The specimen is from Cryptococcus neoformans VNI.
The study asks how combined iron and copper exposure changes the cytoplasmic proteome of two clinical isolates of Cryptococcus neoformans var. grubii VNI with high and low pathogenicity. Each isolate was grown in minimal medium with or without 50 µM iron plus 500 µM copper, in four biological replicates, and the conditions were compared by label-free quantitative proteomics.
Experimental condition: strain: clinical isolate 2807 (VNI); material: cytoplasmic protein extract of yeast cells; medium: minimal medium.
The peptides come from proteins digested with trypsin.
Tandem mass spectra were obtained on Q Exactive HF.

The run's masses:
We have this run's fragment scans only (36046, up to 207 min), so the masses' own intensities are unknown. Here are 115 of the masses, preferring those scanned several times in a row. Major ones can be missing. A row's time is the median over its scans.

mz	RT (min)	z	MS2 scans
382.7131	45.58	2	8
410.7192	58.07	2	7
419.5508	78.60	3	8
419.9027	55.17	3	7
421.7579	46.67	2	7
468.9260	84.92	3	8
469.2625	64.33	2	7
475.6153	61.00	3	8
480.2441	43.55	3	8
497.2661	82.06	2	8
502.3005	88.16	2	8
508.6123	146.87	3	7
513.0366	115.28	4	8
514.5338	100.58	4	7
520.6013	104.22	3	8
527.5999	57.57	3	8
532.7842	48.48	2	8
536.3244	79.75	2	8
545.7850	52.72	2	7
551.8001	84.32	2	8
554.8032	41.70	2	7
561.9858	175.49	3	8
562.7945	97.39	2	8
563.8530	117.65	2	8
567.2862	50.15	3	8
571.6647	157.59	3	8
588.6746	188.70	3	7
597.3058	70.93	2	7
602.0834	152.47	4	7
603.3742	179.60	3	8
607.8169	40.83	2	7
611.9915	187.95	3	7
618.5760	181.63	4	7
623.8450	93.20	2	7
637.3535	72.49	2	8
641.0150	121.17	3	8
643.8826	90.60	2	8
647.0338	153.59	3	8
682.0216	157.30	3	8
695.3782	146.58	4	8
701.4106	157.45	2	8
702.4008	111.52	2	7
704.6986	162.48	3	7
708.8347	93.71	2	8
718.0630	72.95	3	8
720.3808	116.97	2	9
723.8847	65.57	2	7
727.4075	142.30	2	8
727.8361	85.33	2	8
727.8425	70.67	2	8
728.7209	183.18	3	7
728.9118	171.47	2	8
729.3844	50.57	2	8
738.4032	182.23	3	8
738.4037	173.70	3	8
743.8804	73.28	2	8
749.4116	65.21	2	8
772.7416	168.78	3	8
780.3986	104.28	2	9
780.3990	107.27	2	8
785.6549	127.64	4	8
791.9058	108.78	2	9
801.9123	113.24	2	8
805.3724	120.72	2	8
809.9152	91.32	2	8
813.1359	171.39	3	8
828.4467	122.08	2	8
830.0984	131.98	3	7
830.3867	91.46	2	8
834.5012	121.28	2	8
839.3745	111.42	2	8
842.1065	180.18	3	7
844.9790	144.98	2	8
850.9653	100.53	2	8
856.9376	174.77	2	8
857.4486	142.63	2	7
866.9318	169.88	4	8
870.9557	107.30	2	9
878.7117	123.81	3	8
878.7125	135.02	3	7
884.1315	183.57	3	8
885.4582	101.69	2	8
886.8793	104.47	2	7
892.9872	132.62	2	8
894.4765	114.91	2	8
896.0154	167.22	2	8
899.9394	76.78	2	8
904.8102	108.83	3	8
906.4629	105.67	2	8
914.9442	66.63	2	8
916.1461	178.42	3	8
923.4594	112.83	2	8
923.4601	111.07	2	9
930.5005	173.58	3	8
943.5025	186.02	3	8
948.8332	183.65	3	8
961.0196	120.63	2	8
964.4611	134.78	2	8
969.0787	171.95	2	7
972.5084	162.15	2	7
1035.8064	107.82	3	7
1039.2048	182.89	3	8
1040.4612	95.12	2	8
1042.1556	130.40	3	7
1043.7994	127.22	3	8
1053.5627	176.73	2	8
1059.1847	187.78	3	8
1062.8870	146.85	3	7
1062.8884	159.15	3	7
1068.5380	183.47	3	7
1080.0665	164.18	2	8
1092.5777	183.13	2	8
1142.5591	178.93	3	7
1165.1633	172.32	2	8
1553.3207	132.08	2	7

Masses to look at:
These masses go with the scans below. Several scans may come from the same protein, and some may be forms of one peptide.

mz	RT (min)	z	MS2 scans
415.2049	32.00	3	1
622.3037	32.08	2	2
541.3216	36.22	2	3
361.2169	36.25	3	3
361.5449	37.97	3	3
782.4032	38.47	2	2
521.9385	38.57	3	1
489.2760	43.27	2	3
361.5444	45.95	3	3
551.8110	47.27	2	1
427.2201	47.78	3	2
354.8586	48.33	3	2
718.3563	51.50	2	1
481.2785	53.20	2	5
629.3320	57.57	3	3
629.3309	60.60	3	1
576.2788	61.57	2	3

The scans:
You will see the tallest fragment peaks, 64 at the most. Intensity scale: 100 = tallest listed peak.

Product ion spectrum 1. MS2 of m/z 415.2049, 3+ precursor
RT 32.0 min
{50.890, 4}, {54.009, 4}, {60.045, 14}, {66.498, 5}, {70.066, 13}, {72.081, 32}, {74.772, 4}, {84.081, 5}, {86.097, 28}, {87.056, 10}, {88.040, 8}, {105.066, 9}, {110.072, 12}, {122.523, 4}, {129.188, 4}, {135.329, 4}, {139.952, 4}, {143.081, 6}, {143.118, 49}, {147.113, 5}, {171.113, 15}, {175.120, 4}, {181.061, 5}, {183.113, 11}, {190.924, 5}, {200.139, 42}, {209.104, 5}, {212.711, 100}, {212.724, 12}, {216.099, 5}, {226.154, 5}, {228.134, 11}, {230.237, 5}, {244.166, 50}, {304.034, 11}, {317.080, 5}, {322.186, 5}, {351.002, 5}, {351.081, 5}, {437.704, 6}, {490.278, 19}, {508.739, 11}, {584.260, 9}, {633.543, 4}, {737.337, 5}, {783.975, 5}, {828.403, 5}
Putative peptide: NLAAHC[Carbamidomethyl]SPAFR
Confidence: 99%
Other possibilities: -
Fragment matches: Imm-S (60.045); Imm-P (70.066); Imm-L/I (86.097); a1 (87.056); Imm-H (110.072); y1 (175.120); a2 (200.139); b2 (228.134); y2 (322.186); y7(2+) (437.704); y4 (490.278); y9(2+) (508.739); y6 (737.337)

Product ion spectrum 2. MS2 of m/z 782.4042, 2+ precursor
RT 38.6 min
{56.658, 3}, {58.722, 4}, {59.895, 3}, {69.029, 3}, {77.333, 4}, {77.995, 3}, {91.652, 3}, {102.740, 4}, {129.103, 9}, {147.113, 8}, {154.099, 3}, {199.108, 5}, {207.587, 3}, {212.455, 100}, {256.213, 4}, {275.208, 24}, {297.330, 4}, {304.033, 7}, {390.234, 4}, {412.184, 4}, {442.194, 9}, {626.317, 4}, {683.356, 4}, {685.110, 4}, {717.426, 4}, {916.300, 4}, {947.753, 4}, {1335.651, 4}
Putative peptide: TPNEAINGTYIDKK
Confidence: 90%
Other possibilities: -
Fragment matches: y1-H2O (129.103); y1 (147.113); b2 (199.108); y2 (275.208); y3 (390.234); internal-PNEA (412.184); b4 (442.194); b6 (626.317); y12(2+) (683.356)

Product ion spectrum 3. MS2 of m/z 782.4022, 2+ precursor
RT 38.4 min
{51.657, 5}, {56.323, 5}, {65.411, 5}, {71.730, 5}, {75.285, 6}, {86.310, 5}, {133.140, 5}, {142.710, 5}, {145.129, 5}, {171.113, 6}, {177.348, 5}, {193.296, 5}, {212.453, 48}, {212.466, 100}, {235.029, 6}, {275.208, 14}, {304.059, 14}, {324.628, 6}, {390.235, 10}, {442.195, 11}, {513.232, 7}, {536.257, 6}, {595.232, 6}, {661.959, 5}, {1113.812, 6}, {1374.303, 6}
The same precursor as scan 2 and at about the same time. Recurring here: that scan's b4, y2 and y3.
Putative peptide: TPNEAINGTYIDKK
Confidence: 90%
Other possibilities: -
Fragment matches: a2 (171.113); y2 (275.208); y3 (390.235); b4 (442.195); b5 (513.232)

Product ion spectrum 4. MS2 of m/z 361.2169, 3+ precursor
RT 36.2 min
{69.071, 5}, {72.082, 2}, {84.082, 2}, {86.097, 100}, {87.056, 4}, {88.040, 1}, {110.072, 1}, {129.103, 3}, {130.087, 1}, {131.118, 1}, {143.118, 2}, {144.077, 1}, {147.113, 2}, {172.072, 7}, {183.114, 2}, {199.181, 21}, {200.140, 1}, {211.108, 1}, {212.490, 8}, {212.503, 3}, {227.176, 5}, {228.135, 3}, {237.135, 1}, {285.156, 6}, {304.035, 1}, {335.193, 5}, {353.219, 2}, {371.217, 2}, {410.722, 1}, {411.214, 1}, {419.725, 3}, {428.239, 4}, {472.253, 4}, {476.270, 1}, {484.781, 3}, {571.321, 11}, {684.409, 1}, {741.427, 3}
Putative peptide: ILNGIVHSTK
Confidence: 99%
Other possibilities: -
Fragment matches: Imm-V (72.082); Imm-K-NH3 (84.082); Imm-L/I (86.097); Imm-N (87.056); Imm-H (110.072); y1-H2O (129.103); y1-NH3 (130.087); internal-NG-CO (144.077); y1 (147.113); internal-NG (172.072); a2 (199.181); internal-LN-CO (200.140); b2 (227.176); internal-LN (228.135); internal-VH (237.135); internal-LNG (285.156); y3 (335.193); y7(2+) (371.217); y8-NH3(2+) (419.725); y8(2+) (428.239); y4 (472.253); y9-NH3(2+) (476.270); y9(2+) (484.781); y5 (571.321); y6 (684.409); y7 (741.427)

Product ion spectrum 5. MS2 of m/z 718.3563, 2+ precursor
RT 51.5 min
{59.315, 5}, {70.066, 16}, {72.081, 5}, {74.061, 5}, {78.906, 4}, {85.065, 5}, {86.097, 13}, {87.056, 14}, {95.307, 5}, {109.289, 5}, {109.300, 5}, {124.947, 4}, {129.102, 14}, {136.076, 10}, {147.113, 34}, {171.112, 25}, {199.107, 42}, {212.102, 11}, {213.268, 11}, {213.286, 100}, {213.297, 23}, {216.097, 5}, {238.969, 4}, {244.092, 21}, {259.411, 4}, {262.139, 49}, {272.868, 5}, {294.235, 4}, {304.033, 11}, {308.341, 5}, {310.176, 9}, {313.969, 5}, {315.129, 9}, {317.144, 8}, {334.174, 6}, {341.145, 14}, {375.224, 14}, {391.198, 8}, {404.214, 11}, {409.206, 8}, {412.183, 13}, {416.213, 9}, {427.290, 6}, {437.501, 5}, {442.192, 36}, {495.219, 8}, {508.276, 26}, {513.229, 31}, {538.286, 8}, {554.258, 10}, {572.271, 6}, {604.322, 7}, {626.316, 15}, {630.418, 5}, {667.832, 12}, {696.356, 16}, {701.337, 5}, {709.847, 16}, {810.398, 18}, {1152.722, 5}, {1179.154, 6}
Compared with scan 3, this peptide measures about 128.09 Da lighter. Recurring here: scan 3's b4 and b5. Shifted by that mass: scan 3's y2 to 147.113 (y1 here), y3 to 262.139 (y2 here).
Putative peptide: TPNEAINGTYIDK
Confidence: 99%
Other possibilities: -
Fragment matches: Imm-P (70.066); a1 (74.061); Imm-L/I (86.097); Imm-N (87.056); y1-H2O (129.102); Imm-Y (136.076); y1 (147.113); a2 (171.112); b2 (199.107); internal-PN (212.102); internal-NE-CO (216.097); internal-NE (244.092); y2 (262.139); internal-NEA (315.129); internal-PNE (341.145); y3 (375.224); internal-PNEA (412.183); b4 (442.192); b5-H2O (495.219); b5 (513.229); y4 (538.286); b6 (626.316); y12(2+) (667.832); y6 (696.356); precursor-NH3(2+) (709.847); y7 (810.398)

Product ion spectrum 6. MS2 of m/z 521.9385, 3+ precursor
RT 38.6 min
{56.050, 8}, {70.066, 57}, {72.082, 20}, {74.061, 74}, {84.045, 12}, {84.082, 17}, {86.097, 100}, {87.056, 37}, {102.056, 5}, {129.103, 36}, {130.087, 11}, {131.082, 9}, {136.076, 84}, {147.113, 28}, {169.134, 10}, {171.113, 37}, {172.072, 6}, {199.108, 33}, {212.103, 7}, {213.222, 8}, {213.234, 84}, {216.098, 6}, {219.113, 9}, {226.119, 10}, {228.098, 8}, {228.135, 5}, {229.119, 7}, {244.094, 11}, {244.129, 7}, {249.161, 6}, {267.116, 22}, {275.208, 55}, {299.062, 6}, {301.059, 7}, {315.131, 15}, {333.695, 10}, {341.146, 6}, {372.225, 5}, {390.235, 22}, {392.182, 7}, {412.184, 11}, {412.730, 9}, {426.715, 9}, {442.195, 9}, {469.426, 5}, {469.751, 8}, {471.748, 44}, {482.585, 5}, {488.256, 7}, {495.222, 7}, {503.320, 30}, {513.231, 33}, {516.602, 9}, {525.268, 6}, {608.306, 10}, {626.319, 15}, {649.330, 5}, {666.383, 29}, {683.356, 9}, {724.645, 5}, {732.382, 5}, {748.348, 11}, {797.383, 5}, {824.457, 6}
Same neutral mass as scan 2, in a different charge state and at about the same time. The peaks in common include that scan's b2, b4, b6, y1, y2, y3 and y12(2+).
Putative peptide: TPNEAINGTYIDKK
Confidence: 99%
Other possibilities: -
Fragment matches: Imm-P (70.066); y1(2+) (74.061); Imm-E-H2O (84.045); Imm-K-NH3 (84.082); Imm-L/I (86.097); Imm-N (87.056); Imm-E (102.056); y1-H2O (129.103); y1-NH3 (130.087); Imm-Y (136.076); y1 (147.113); a2 (171.113); internal-NG (172.072); b2 (199.108); internal-PN (212.103); internal-NE-CO (216.098); internal-IN (228.135); internal-ID (229.119); internal-NE (244.094); internal-DK (244.129); y2 (275.208); internal-NEA (315.131); y5(2+) (333.695); internal-PNE (341.146); y3-H2O (372.225); y3 (390.235); internal-YID (392.182); internal-PNEA (412.184); y7(2+) (412.730); b4 (442.195); y8(2+) (469.751); y13(3+) (488.256); b5-H2O (495.222); y4 (503.320); b5 (513.231); internal-PNEAI (525.268); b6-H2O (608.306); b6 (626.319); y5 (666.383); y12(2+) (683.356); b8 (797.383); y7 (824.457)

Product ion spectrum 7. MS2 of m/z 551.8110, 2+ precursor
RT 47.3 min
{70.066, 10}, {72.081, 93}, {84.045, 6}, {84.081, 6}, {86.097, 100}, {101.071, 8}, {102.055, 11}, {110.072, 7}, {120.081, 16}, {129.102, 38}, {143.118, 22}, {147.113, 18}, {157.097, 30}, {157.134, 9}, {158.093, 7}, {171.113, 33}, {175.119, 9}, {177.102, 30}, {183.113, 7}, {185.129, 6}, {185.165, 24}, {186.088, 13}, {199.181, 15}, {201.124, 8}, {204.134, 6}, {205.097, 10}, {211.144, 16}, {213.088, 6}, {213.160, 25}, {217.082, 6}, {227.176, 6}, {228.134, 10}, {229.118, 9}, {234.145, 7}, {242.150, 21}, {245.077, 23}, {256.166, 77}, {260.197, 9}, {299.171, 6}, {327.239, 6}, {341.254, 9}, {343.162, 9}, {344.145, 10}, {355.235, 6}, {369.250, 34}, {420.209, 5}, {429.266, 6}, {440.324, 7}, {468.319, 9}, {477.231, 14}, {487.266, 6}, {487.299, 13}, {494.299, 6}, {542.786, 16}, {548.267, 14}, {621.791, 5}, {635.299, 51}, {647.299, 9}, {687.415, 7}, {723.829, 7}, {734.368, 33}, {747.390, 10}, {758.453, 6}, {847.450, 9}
Putative peptide: GVVLVSAGTDGK
Confidence: 99%
Other possibilities: -
Fragment matches: Imm-V (72.081); Imm-K-NH3 (84.081); Imm-L/I (86.097); a2 (129.102); y1 (147.113); b2 (157.097); internal-VL-CO (185.165); y2 (204.134); internal-VL (213.160); internal-TD (217.082); b3 (256.166); a4 (341.254); b4 (369.250); y4 (420.209); a5 (440.324); b5 (468.319); y5 (477.231); y6 (548.267); y7 (635.299); y8 (734.368); y9 (847.450)

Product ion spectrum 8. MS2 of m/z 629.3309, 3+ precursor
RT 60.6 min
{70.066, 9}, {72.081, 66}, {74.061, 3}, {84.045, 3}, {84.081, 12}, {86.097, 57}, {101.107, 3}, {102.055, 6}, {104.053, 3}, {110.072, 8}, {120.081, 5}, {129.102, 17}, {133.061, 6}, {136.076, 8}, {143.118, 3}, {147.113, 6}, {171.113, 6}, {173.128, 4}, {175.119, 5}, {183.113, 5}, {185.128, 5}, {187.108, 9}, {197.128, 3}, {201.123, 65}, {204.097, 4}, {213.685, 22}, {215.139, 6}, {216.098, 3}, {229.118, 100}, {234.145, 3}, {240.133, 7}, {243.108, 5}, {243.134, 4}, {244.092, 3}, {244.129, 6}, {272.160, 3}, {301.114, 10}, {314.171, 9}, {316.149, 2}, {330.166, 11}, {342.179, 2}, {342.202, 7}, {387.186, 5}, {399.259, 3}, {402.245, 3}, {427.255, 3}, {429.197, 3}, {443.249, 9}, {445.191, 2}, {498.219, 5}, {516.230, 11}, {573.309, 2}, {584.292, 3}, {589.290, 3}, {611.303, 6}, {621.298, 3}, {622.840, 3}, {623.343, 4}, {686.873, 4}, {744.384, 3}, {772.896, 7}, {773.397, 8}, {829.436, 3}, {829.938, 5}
Putative peptide: VEIGDQVTVGQC[Carbamidomethyl]RPLSK
Confidence: 99%
Other possibilities: -
Fragment matches: Imm-P (70.066); Imm-V (72.081); y1(2+) (74.061); Imm-E-H2O (84.045); Imm-K-NH3 (84.081); Imm-L/I (86.097); Imm-K (101.107); Imm-E (102.055); y1-H2O (129.102); internal-IG-CO (143.118); y1 (147.113); internal-IG (171.113); a2 (201.123); internal-EI-CO (215.139); internal-DQ-CO (216.098); b2 (229.118); y2 (234.145); internal-EI (243.134); internal-DQ (244.092); internal-GDQ (301.114); b3 (342.202); y4-NH3 (427.255); y10(2+) (573.309); y11(2+) (622.840); y11(2+) iso1 (623.343); y12(2+) (686.873); y13(2+) (744.384); y14(2+) (772.896); y14(2+) iso1 (773.397); y15(2+) (829.436); y15(2+) iso1 (829.938)

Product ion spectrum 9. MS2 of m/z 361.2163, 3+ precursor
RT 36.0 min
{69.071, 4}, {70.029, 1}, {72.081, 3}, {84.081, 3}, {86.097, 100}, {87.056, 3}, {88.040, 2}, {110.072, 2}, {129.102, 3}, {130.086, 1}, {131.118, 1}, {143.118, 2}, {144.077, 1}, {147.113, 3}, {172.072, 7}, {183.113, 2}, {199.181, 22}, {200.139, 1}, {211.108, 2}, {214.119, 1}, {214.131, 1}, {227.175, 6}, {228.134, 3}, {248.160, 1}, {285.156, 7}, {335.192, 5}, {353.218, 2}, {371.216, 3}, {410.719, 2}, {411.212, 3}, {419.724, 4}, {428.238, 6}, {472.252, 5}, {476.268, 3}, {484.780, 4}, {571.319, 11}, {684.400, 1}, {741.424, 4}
The same precursor as scan 4 and at about the same time. Recurring here: scan 4's y3, y4, y5, y6, y7, y7(2+), y8(2+) and y9(2+).
Putative peptide: ILNGIVHSTK
Confidence: 99%
Other possibilities: -
Fragment matches: Imm-V (72.081); Imm-K-NH3 (84.081); Imm-L/I (86.097); Imm-N (87.056); Imm-H (110.072); y1-H2O (129.102); y1-NH3 (130.086); internal-NG-CO (144.077); y1 (147.113); internal-NG (172.072); a2 (199.181); internal-LN-CO (200.139); b2 (227.175); internal-LN (228.134); y2 (248.160); internal-LNG (285.156); y3 (335.192); y7(2+) (371.216); y8-NH3(2+) (419.724); y8(2+) (428.238); y4 (472.252); y9-NH3(2+) (476.268); y9(2+) (484.780); y5 (571.319); y6 (684.400); y7 (741.424)

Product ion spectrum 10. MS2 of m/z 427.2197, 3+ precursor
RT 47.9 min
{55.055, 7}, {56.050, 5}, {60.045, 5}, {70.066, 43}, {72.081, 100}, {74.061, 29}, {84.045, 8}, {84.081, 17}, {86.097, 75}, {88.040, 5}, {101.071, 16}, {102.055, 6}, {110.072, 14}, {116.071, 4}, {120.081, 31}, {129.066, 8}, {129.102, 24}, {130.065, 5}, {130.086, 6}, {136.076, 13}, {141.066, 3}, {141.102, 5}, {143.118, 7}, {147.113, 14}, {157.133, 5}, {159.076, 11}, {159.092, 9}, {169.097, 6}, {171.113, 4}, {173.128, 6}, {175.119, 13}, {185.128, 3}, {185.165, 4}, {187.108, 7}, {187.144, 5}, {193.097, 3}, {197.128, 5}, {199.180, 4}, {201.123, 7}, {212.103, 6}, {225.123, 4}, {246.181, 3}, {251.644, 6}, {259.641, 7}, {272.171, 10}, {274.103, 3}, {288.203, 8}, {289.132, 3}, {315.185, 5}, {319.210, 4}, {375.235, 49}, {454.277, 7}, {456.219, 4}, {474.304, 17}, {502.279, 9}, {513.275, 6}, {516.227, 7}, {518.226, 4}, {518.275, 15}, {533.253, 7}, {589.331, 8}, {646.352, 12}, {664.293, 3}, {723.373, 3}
Putative peptide: KC[Carbamidomethyl]PFTGDVSIR
Confidence: 99%
Other possibilities: -
Fragment matches: Imm-S (60.045); Imm-P (70.066); Imm-V (72.081); Imm-T (74.061); Imm-K-NH3 (84.081); Imm-L/I (86.097); Imm-D (88.040); Imm-F (120.081); internal-TG-H2O (141.066); internal-TG (159.076); internal-VS-H2O (169.097); internal-SI-CO (173.128); y1 (175.119); internal-VS (187.108); internal-SI (201.123); internal-TGD (274.103); y2 (288.203); b2 (289.132); y3 (375.235); y4 (474.304); b4-NH3 (516.227); internal-PFTGD (518.226); b4 (533.253); y5 (589.331); y6 (646.352)

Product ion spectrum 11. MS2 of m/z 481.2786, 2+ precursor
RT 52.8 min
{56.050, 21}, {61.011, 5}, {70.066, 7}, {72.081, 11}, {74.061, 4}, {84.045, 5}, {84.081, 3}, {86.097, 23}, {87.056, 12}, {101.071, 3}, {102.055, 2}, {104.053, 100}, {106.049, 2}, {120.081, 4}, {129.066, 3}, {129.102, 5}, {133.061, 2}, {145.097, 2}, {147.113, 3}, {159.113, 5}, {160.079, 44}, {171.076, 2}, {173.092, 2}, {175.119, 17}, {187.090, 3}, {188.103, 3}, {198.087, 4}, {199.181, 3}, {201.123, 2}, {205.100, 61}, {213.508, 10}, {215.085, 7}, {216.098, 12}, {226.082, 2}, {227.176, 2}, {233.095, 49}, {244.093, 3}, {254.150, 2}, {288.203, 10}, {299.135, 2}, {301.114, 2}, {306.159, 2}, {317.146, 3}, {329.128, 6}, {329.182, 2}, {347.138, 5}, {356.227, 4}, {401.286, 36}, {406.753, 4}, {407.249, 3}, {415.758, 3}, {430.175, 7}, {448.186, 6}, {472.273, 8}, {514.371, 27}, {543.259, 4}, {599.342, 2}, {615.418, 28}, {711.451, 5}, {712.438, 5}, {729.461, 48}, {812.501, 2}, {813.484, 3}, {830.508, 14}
Putative peptide: MTNTIIIR
Confidence: 99%
Other possibilities: -
Fragment matches: Imm-T (74.061); Imm-L/I (86.097); Imm-N (87.056); Imm-M (104.053); y1 (175.119); internal-TN-CO (188.103); internal-TN-H2O (198.087); internal-II-CO (199.181); a2 (205.100); b2-H2O (215.085); internal-TN (216.098); internal-II (227.176); b2 (233.095); y2 (288.203); internal-TNT-H2O (299.135); internal-TNT (317.146); b3-H2O (329.128); internal-NTI (329.182); b3 (347.138); y6-H2O(2+) (356.227); y3 (401.286); y7-H2O(2+) (406.753); y7-NH3(2+) (407.249); y7(2+) (415.758); b4-H2O (430.175); b4 (448.186); precursor-H2O(2+) (472.273); y4 (514.371); b5-H2O (543.259); y5 (615.418); y6-H2O (711.451); y6-NH3 (712.438); y6 (729.461); y7-H2O (812.501); y7-NH3 (813.484); y7 (830.508)

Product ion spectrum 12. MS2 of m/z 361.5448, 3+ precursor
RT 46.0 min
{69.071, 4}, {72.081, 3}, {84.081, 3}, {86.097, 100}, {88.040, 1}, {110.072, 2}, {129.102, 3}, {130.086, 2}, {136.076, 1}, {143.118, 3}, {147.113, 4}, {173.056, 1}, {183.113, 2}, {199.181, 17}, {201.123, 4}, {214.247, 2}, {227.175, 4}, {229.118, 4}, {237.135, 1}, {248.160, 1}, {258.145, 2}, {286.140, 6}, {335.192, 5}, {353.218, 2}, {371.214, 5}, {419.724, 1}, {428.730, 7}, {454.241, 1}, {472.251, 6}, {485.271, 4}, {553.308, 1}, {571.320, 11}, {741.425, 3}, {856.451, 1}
Compared with scan 4, this peptide measures about 0.98 Da heavier. The peaks in common include that scan's b2, y1, y3, y4, y5, y7 and y7(2+). Moved by the same mass, divided by the ion's charge: that scan's y8(2+) to 428.730, y9(2+) to 485.271.
Putative peptide: ILN[Deamidated]GIVHSTK
Confidence: 99%
Other possibilities: -
Fragment matches: Imm-V (72.081); Imm-K-NH3 (84.081); Imm-L/I (86.097); Imm-H (110.072); y1-H2O (129.102); y1-NH3 (130.086); y1 (147.113); internal-N[Deamidated]G (173.056); a2 (199.181); internal-LN[Deamidated]-CO (201.123); b2 (227.175); internal-LN[Deamidated] (229.118); internal-VH (237.135); y2 (248.160); internal-LN[Deamidated]G (286.140); y3 (335.192); y7(2+) (371.214); y8-H2O(2+) (419.724); y8(2+) (428.730); y4-H2O (454.241); y4 (472.251); y9(2+) (485.271); y5-H2O (553.308); y5 (571.320); y7 (741.425); y8 (856.451)

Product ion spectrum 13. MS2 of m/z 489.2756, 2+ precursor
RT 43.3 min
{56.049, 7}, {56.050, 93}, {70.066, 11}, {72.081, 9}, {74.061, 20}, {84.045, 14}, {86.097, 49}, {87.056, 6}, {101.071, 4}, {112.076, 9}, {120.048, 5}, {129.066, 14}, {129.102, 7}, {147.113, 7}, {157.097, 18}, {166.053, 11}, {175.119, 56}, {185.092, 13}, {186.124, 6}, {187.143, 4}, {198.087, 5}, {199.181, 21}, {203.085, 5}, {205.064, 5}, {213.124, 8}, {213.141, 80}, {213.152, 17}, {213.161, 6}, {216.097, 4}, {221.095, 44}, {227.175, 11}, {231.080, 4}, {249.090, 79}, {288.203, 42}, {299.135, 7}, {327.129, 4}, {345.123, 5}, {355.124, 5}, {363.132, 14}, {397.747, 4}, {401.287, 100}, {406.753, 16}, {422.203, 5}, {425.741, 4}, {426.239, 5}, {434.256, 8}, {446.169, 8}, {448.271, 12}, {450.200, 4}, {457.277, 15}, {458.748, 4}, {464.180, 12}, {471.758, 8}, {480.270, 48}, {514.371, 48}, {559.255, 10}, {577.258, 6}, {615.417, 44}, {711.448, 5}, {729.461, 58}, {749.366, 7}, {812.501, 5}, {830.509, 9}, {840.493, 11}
Compared with scan 11, the neutral mass is about 15.99 Da heavier. Shared peaks include that scan's y1, y2, y3, y4, y5, y6 and y7. Moved by the same mass: scan 11's b2 to 249.090, b3 to 363.132, b4 to 464.180.
Putative peptide: M[Oxidation]TNTIIIR
Confidence: 99%
Other possibilities: -
Fragment matches: Imm-T (74.061); Imm-L/I (86.097); Imm-N (87.056); a1 (120.048); y1 (175.119); b2-CH4SO (185.092); internal-TN-H2O (198.087); internal-II-CO (199.181); internal-TN (216.097); a2 (221.095); internal-II (227.175); b2-H2O (231.080); b2 (249.090); y2 (288.203); b3-CH4SO (299.135); b3-H2O (345.123); b3 (363.132); y3 (401.287); y7-H2O(2+) (406.753); b4-H2O (446.169); precursor-CH4SO(2+) (457.277); b4 (464.180); precursor-H2O(2+) (480.270); y4 (514.371); b5-H2O (559.255); y5 (615.417); y6-H2O (711.448); y6 (729.461); y7-H2O (812.501); y7 (830.509)

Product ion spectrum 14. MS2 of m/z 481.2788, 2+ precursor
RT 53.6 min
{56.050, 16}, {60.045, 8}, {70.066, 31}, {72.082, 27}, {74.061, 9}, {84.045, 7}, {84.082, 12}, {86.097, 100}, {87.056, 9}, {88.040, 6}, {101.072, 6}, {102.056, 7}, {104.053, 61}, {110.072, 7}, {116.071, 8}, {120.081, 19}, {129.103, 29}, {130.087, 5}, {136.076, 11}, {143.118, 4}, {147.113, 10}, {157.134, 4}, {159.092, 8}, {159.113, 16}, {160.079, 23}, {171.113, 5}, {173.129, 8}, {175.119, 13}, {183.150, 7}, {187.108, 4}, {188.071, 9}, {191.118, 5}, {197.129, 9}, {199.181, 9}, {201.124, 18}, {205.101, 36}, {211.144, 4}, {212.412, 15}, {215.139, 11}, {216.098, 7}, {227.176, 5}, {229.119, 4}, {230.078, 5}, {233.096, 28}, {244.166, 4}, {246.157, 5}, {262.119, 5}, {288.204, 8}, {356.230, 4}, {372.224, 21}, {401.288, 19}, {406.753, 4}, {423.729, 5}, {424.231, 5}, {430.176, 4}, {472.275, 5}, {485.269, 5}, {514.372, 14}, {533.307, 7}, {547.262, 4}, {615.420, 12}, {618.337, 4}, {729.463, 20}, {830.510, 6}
Same precursor as scan 11. Recurring here: that scan's b2, y1, y2, y3, y4, y5, y6 and y7.
Putative peptide: MTNTIIIR
Confidence: 99%
Other possibilities: -
Fragment matches: Imm-T (74.061); Imm-L/I (86.097); Imm-N (87.056); Imm-M (104.053); y1 (175.119); internal-TI-H2O (197.129); internal-II-CO (199.181); a2 (205.101); internal-TI (215.139); internal-TN (216.098); internal-II (227.176); b2 (233.096); y2 (288.204); y6-H2O(2+) (356.230); y3 (401.288); y7-H2O(2+) (406.753); b4-H2O (430.176); precursor-H2O(2+) (472.275); y4 (514.372); y5 (615.420); y6 (729.463); y7 (830.510)

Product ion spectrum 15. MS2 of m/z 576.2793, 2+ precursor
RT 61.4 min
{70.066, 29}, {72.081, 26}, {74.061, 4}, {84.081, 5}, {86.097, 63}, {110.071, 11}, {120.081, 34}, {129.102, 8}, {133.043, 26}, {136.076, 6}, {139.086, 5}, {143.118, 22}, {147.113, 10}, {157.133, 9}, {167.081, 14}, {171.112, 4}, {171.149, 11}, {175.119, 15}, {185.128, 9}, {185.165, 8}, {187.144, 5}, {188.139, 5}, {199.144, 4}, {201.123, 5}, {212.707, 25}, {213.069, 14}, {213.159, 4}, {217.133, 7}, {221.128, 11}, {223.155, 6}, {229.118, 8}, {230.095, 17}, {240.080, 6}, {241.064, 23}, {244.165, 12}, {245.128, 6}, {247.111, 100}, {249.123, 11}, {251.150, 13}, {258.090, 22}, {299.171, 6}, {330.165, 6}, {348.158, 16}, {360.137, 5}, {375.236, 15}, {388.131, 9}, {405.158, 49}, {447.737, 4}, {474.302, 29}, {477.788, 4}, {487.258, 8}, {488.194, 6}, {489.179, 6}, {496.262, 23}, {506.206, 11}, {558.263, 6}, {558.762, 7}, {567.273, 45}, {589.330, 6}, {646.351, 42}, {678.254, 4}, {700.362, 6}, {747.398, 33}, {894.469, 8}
Compared with scan 10, the neutral mass is about 128.09 Da lighter. Shared peaks include that scan's y1, y3, y4, y5 and y6. Shifted by that mass: that scan's b4 to 405.158 (b3 here).
Putative peptide: C[Carbamidomethyl]PFTGDVSIR
Confidence: 99%
Other possibilities: -
Fragment matches: Imm-P (70.066); Imm-V (72.081); Imm-T (74.061); Imm-L/I (86.097); Imm-F (120.081); a1 (133.043); y1 (175.119); internal-SI (201.123); internal-PF-CO (217.133); internal-FT-CO (221.128); a2 (230.095); b2-H2O (240.080); internal-PF (245.128); internal-FT (249.123); b2 (258.090); y3 (375.236); b3 (405.158); y8(2+) (447.737); y4 (474.302); y9-H2O(2+) (487.258); b4-H2O (488.194); y9(2+) (496.262); b4 (506.206); precursor-H2O(2+) (567.273); y5 (589.330); y6 (646.351); b6 (678.254); y7 (747.398); y8 (894.469)

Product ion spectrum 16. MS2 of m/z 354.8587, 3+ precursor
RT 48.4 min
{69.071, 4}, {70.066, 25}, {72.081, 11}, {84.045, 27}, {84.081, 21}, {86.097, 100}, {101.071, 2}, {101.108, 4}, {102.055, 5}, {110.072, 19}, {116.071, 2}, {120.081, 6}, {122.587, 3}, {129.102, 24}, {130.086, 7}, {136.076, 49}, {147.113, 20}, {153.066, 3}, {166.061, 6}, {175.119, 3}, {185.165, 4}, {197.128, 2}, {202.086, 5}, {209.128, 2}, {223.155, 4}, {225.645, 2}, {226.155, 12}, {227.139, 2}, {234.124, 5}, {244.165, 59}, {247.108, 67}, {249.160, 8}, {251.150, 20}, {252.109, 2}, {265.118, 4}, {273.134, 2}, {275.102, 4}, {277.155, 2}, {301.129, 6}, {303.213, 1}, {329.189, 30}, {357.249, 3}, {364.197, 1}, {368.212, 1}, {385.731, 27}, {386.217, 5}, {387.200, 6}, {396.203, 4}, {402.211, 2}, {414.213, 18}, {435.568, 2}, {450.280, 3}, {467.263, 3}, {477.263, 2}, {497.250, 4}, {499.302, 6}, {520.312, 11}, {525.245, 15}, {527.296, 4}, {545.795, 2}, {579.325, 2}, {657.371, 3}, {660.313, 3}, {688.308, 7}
Putative peptide: EYLHYIPK
Confidence: 99%
Other possibilities: -
Fragment matches: Imm-P (70.066); Imm-E-H2O (84.045); Imm-K-NH3 (84.081); Imm-L/I (86.097); Imm-K (101.108); a1 (102.055); Imm-H (110.072); y2(2+) (122.587); y1-H2O (129.102); y1-NH3 (130.086); Imm-Y (136.076); y1 (147.113); internal-LH-CO (223.155); y2-H2O (226.155); y2-NH3 (227.139); y2 (244.165); internal-YL-CO (249.160); internal-LH (251.150); a2 (265.118); internal-HY-CO (273.134); b2-H2O (275.102); internal-YL (277.155); internal-HY (301.129); y5(2+) (329.189); y3 (357.249); y6(2+) (385.731); internal-YLH (414.213); y7(2+) (467.263); y4 (520.312); b4-H2O (525.245); internal-LHYI (527.296); y5 (657.371); b5-H2O (688.308)

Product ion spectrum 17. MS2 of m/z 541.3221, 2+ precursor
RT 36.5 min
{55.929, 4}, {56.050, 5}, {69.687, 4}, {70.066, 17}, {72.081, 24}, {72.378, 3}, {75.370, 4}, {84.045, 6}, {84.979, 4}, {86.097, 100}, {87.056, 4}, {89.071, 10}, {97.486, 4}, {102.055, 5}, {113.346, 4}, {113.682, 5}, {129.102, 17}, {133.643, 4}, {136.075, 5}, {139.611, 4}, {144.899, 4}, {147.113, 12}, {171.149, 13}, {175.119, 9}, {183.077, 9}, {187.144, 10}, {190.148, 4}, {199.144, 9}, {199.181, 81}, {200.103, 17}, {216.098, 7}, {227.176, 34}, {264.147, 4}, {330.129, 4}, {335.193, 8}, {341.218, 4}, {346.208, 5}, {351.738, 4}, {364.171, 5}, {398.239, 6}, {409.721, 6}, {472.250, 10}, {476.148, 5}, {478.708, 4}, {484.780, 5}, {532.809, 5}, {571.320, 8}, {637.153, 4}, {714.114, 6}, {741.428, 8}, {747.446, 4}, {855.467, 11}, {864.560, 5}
The same neutral mass as scan 4, in a different charge state and at about the same time. Shared peaks include that scan's b2, y1, y3, y4, y5, y7 and y9(2+).
Putative peptide: ILNGIVHSTK
Confidence: 99%
Other possibilities: -
Fragment matches: Imm-V (72.081); Imm-L/I (86.097); Imm-N (87.056); y1-H2O (129.102); y1 (147.113); a2 (199.181); b2 (227.176); y3 (335.193); b3 (341.218); b4 (398.239); y4 (472.250); y9(2+) (484.780); precursor-NH3(2+) (532.809); y5 (571.320); y7 (741.428); b7 (747.446); y8 (855.467)

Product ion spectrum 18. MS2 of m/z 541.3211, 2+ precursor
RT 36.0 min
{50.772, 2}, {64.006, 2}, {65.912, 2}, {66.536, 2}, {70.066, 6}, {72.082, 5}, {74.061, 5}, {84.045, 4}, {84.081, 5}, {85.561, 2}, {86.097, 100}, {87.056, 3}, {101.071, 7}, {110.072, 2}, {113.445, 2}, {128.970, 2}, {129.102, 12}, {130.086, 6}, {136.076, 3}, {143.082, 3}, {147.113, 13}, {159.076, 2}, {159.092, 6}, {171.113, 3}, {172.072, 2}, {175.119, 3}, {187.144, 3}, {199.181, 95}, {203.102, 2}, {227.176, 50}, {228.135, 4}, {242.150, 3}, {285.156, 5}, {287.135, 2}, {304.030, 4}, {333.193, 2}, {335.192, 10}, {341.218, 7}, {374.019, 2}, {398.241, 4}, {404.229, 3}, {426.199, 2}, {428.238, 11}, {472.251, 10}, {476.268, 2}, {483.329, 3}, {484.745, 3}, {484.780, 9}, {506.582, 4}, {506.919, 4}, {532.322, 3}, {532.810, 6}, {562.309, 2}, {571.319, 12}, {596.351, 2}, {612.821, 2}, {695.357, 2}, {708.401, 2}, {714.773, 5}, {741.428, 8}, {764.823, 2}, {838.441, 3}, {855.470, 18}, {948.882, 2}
The same neutral mass as scan 9, in a different charge state and at about the same time. Recurring here: that scan's b2, y1, y3, y4, y5, y7, y8(2+) and y9(2+).
Putative peptide: ILNGIVHSTK
Confidence: 99%
Other possibilities: -
Fragment matches: Imm-V (72.082); Imm-T (74.061); Imm-K-NH3 (84.081); Imm-L/I (86.097); Imm-N (87.056); Imm-H (110.072); y1-H2O (129.102); y1-NH3 (130.086); y1 (147.113); internal-GI (171.113); internal-NG (172.072); a2 (199.181); b2 (227.176); internal-LN (228.135); internal-LNG (285.156); y3 (335.192); b3 (341.218); b4 (398.241); y8(2+) (428.238); y4 (472.251); y9-NH3(2+) (476.268); y9(2+) (484.780); precursor-H2O(2+) (532.322); precursor-NH3(2+) (532.810); y5 (571.319); y7 (741.428); y8-NH3 (838.441); y8 (855.470)

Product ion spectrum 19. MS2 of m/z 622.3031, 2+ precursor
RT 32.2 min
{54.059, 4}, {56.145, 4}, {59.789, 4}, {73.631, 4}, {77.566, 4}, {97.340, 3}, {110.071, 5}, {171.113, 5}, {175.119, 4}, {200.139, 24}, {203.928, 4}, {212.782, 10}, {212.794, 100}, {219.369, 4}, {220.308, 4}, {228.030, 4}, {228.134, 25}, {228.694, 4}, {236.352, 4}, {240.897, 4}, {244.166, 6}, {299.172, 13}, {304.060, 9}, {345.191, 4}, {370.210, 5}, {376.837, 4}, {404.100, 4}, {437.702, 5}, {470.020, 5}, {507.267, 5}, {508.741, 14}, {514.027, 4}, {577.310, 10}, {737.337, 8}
The same neutral mass as scan 1, at another charge and at about the same time. Shared peaks include scan 1's b2, y1, y6, y7(2+) and y9(2+).
Putative peptide: NLAAHC[Carbamidomethyl]SPAFR
Confidence: 99%
Other possibilities: -
Fragment matches: Imm-H (110.071); y1 (175.119); a2 (200.139); b2 (228.134); b3 (299.172); b4 (370.210); y7(2+) (437.702); b5 (507.267); y9(2+) (508.741); y5 (577.310); y6 (737.337)

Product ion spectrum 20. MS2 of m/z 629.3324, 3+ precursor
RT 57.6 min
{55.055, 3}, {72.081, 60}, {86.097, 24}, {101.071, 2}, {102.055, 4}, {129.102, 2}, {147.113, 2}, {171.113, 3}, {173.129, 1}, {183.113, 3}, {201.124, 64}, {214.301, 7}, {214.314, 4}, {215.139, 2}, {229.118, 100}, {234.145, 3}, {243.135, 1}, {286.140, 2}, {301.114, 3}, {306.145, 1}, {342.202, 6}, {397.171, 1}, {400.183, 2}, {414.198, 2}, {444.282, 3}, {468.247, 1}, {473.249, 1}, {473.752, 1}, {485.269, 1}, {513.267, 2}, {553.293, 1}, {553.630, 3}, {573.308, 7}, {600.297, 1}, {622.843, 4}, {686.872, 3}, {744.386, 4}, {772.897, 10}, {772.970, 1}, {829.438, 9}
Same precursor as scan 8, but 3 min earlier. The peaks in common include scan 8's y1, y2, y10(2+), y11(2+), y12(2+), y13(2+), y14(2+) and y15(2+).
Putative peptide: VEIGDQVTVGQC[Carbamidomethyl]RPLSK
Confidence: 99%
Other possibilities: -
Fragment matches: Imm-V (72.081); Imm-L/I (86.097); Imm-Q (101.071); Imm-E (102.055); y1-H2O (129.102); y1 (147.113); internal-IG (171.113); a2 (201.124); internal-EI-CO (215.139); b2 (229.118); y2 (234.145); internal-EI (243.135); internal-IGD (286.140); internal-GDQ (301.114); b3 (342.202); internal-GDQV (400.183); internal-IGDQ (414.198); y4 (444.282); y8(2+) (473.249); y15(3+) (553.293); y10(2+) (573.308); y11(2+) (622.843); y12(2+) (686.872); y13(2+) (744.386); y14(2+) (772.897); y15(2+) (829.438)

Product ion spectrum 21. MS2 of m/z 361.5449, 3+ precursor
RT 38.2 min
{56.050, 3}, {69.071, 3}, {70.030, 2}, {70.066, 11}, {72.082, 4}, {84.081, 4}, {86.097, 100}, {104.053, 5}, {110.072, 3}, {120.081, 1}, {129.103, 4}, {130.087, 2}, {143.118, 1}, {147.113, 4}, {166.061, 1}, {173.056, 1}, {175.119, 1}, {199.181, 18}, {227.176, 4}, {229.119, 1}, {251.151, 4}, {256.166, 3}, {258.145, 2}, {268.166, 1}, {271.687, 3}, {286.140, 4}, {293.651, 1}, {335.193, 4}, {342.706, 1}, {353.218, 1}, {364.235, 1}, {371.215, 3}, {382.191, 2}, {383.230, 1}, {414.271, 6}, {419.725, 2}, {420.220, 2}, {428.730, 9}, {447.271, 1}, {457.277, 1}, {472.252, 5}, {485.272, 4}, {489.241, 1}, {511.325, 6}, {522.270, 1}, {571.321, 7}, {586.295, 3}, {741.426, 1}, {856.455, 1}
The same precursor as scan 12, but 8 min earlier. Recurring here: scan 12's y3, y4, y5, y7, y7(2+), y8, y8(2+) and y9(2+).
Putative peptide: ILN[Deamidated]GIVHSTK
Confidence: 99%
Other possibilities: -
Fragment matches: Imm-V (72.082); Imm-K-NH3 (84.081); Imm-L/I (86.097); Imm-H (110.072); y1-H2O (129.103); y1-NH3 (130.087); y1 (147.113); internal-N[Deamidated]G (173.056); a2 (199.181); b2 (227.176); internal-LN[Deamidated] (229.119); internal-LN[Deamidated]G (286.140); y3 (335.193); y6(2+) (342.706); y7(2+) (371.215); y8-H2O(2+) (419.725); y8-NH3(2+) (420.220); y8(2+) (428.730); y4 (472.252); y9(2+) (485.272); y5 (571.321); y7 (741.426); y8 (856.455)

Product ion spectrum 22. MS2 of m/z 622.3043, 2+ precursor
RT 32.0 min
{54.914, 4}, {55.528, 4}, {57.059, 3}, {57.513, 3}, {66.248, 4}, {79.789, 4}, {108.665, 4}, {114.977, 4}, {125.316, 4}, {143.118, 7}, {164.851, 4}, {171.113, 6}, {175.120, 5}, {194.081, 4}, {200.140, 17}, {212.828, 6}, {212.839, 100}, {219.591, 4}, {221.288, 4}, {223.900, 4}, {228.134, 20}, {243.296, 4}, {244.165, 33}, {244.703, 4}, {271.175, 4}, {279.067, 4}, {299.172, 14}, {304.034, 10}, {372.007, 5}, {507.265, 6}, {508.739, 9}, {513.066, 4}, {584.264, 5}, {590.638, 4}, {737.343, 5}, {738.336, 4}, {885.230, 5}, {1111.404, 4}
Same neutral mass as scan 1, at another charge and at about the same time. Recurring here: that scan's b2, y1, y6 and y9(2+).
Putative peptide: NLAAHC[Carbamidomethyl]SPAFR
Confidence: 90%
Other possibilities: -
Fragment matches: y1 (175.120); a2 (200.140); b2 (228.134); a3 (271.175); b3 (299.172); b5 (507.265); y9(2+) (508.739); y6 (737.343)

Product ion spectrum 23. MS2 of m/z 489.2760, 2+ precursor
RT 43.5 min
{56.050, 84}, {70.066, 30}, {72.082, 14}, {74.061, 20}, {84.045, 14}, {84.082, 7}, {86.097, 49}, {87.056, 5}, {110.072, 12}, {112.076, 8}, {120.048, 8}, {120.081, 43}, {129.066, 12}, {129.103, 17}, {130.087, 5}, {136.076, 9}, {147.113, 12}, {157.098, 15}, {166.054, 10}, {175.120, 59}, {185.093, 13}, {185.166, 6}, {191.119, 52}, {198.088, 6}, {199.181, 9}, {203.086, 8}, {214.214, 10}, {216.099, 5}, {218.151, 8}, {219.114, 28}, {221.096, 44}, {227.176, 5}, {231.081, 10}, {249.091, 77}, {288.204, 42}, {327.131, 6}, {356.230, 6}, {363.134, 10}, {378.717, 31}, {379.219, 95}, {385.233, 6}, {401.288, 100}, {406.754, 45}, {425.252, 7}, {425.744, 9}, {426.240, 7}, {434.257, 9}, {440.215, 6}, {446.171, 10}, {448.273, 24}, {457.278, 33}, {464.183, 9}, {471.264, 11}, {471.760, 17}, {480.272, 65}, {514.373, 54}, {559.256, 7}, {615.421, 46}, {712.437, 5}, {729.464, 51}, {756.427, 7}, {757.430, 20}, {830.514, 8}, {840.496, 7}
The same precursor as scan 13 and at about the same time. Recurring here: scan 13's b4, y1, y2, y3, y4, y5, y6 and y7.
Putative peptide: M[Oxidation]TNTIIIR
Confidence: 99%
Other possibilities: -
Fragment matches: Imm-T (74.061); Imm-L/I (86.097); Imm-N (87.056); a1 (120.048); y1 (175.120); b2-CH4SO (185.093); internal-TN-H2O (198.088); internal-II-CO (199.181); internal-TN (216.099); a2 (221.096); internal-II (227.176); b2-H2O (231.081); b2 (249.091); y2 (288.204); y6-H2O(2+) (356.230); b3 (363.134); y3 (401.288); y7-H2O(2+) (406.754); b4-H2O (446.171); precursor-CH4SO(2+) (457.278); b4 (464.183); precursor-H2O(2+) (480.272); y4 (514.373); b5-H2O (559.256); y5 (615.421); y6-NH3 (712.437); y6 (729.464); y7 (830.514)

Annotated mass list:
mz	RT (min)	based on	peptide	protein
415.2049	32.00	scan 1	NLAAHC[Carbamidomethyl]SPAFR	Small subunit ribosomal protein S11 (J9VHE4)
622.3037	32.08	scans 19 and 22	NLAAHC[Carbamidomethyl]SPAFR	Small subunit ribosomal protein S11 (J9VHE4)
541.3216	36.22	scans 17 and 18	ILNGIVHSTK	Small subunit ribosomal protein S11 (J9VHE4)
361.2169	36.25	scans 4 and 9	ILNGIVHSTK	Small subunit ribosomal protein S11 (J9VHE4)
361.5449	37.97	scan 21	ILN[Deamidated]GIVHSTK	Small subunit ribosomal protein S11 (J9VHE4)
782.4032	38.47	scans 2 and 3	TPNEAINGTYIDKK	Small subunit ribosomal protein S11 (J9VHE4)
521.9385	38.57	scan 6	TPNEAINGTYIDKK	Small subunit ribosomal protein S11 (J9VHE4)
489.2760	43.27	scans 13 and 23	M[Oxidation]TNTIIIR	Small subunit ribosomal protein S11 (J9VHE4)
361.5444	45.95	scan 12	ILN[Deamidated]GIVHSTK	Small subunit ribosomal protein S11 (J9VHE4)
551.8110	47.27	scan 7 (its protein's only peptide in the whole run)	GVVLVSAGTDGK	Ribosome assembly protein SQT1 (J9VFV0) (rests on one peptide)
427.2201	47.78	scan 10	KC[Carbamidomethyl]PFTGDVSIR	Small subunit ribosomal protein S11 (J9VHE4)
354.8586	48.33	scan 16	EYLHYIPK	Small subunit ribosomal protein S11 (J9VHE4)
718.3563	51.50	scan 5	TPNEAINGTYIDK	Small subunit ribosomal protein S11 (J9VHE4)
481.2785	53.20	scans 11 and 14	MTNTIIIR	Small subunit ribosomal protein S11 (J9VHE4)
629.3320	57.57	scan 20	VEIGDQVTVGQC[Carbamidomethyl]RPLSK	Small subunit ribosomal protein S11 (J9VHE4)
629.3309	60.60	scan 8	VEIGDQVTVGQC[Carbamidomethyl]RPLSK	Small subunit ribosomal protein S11 (J9VHE4)
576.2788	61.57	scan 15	C[Carbamidomethyl]PFTGDVSIR	Small subunit ribosomal protein S11 (J9VHE4)

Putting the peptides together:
- Scans 1, 2, 3, 4, 5, 6, 8, 9, 10, 11, 12, 13, 14, 15, 16, 17, 18, 19, 20, 21, 22 and 23: 9 peptides of Small subunit ribosomal protein S11 (CNAG_00672, J9VHE4). These scans cover residues 43-66, 69-86, 88-95 and 105-132 of its 153 residues.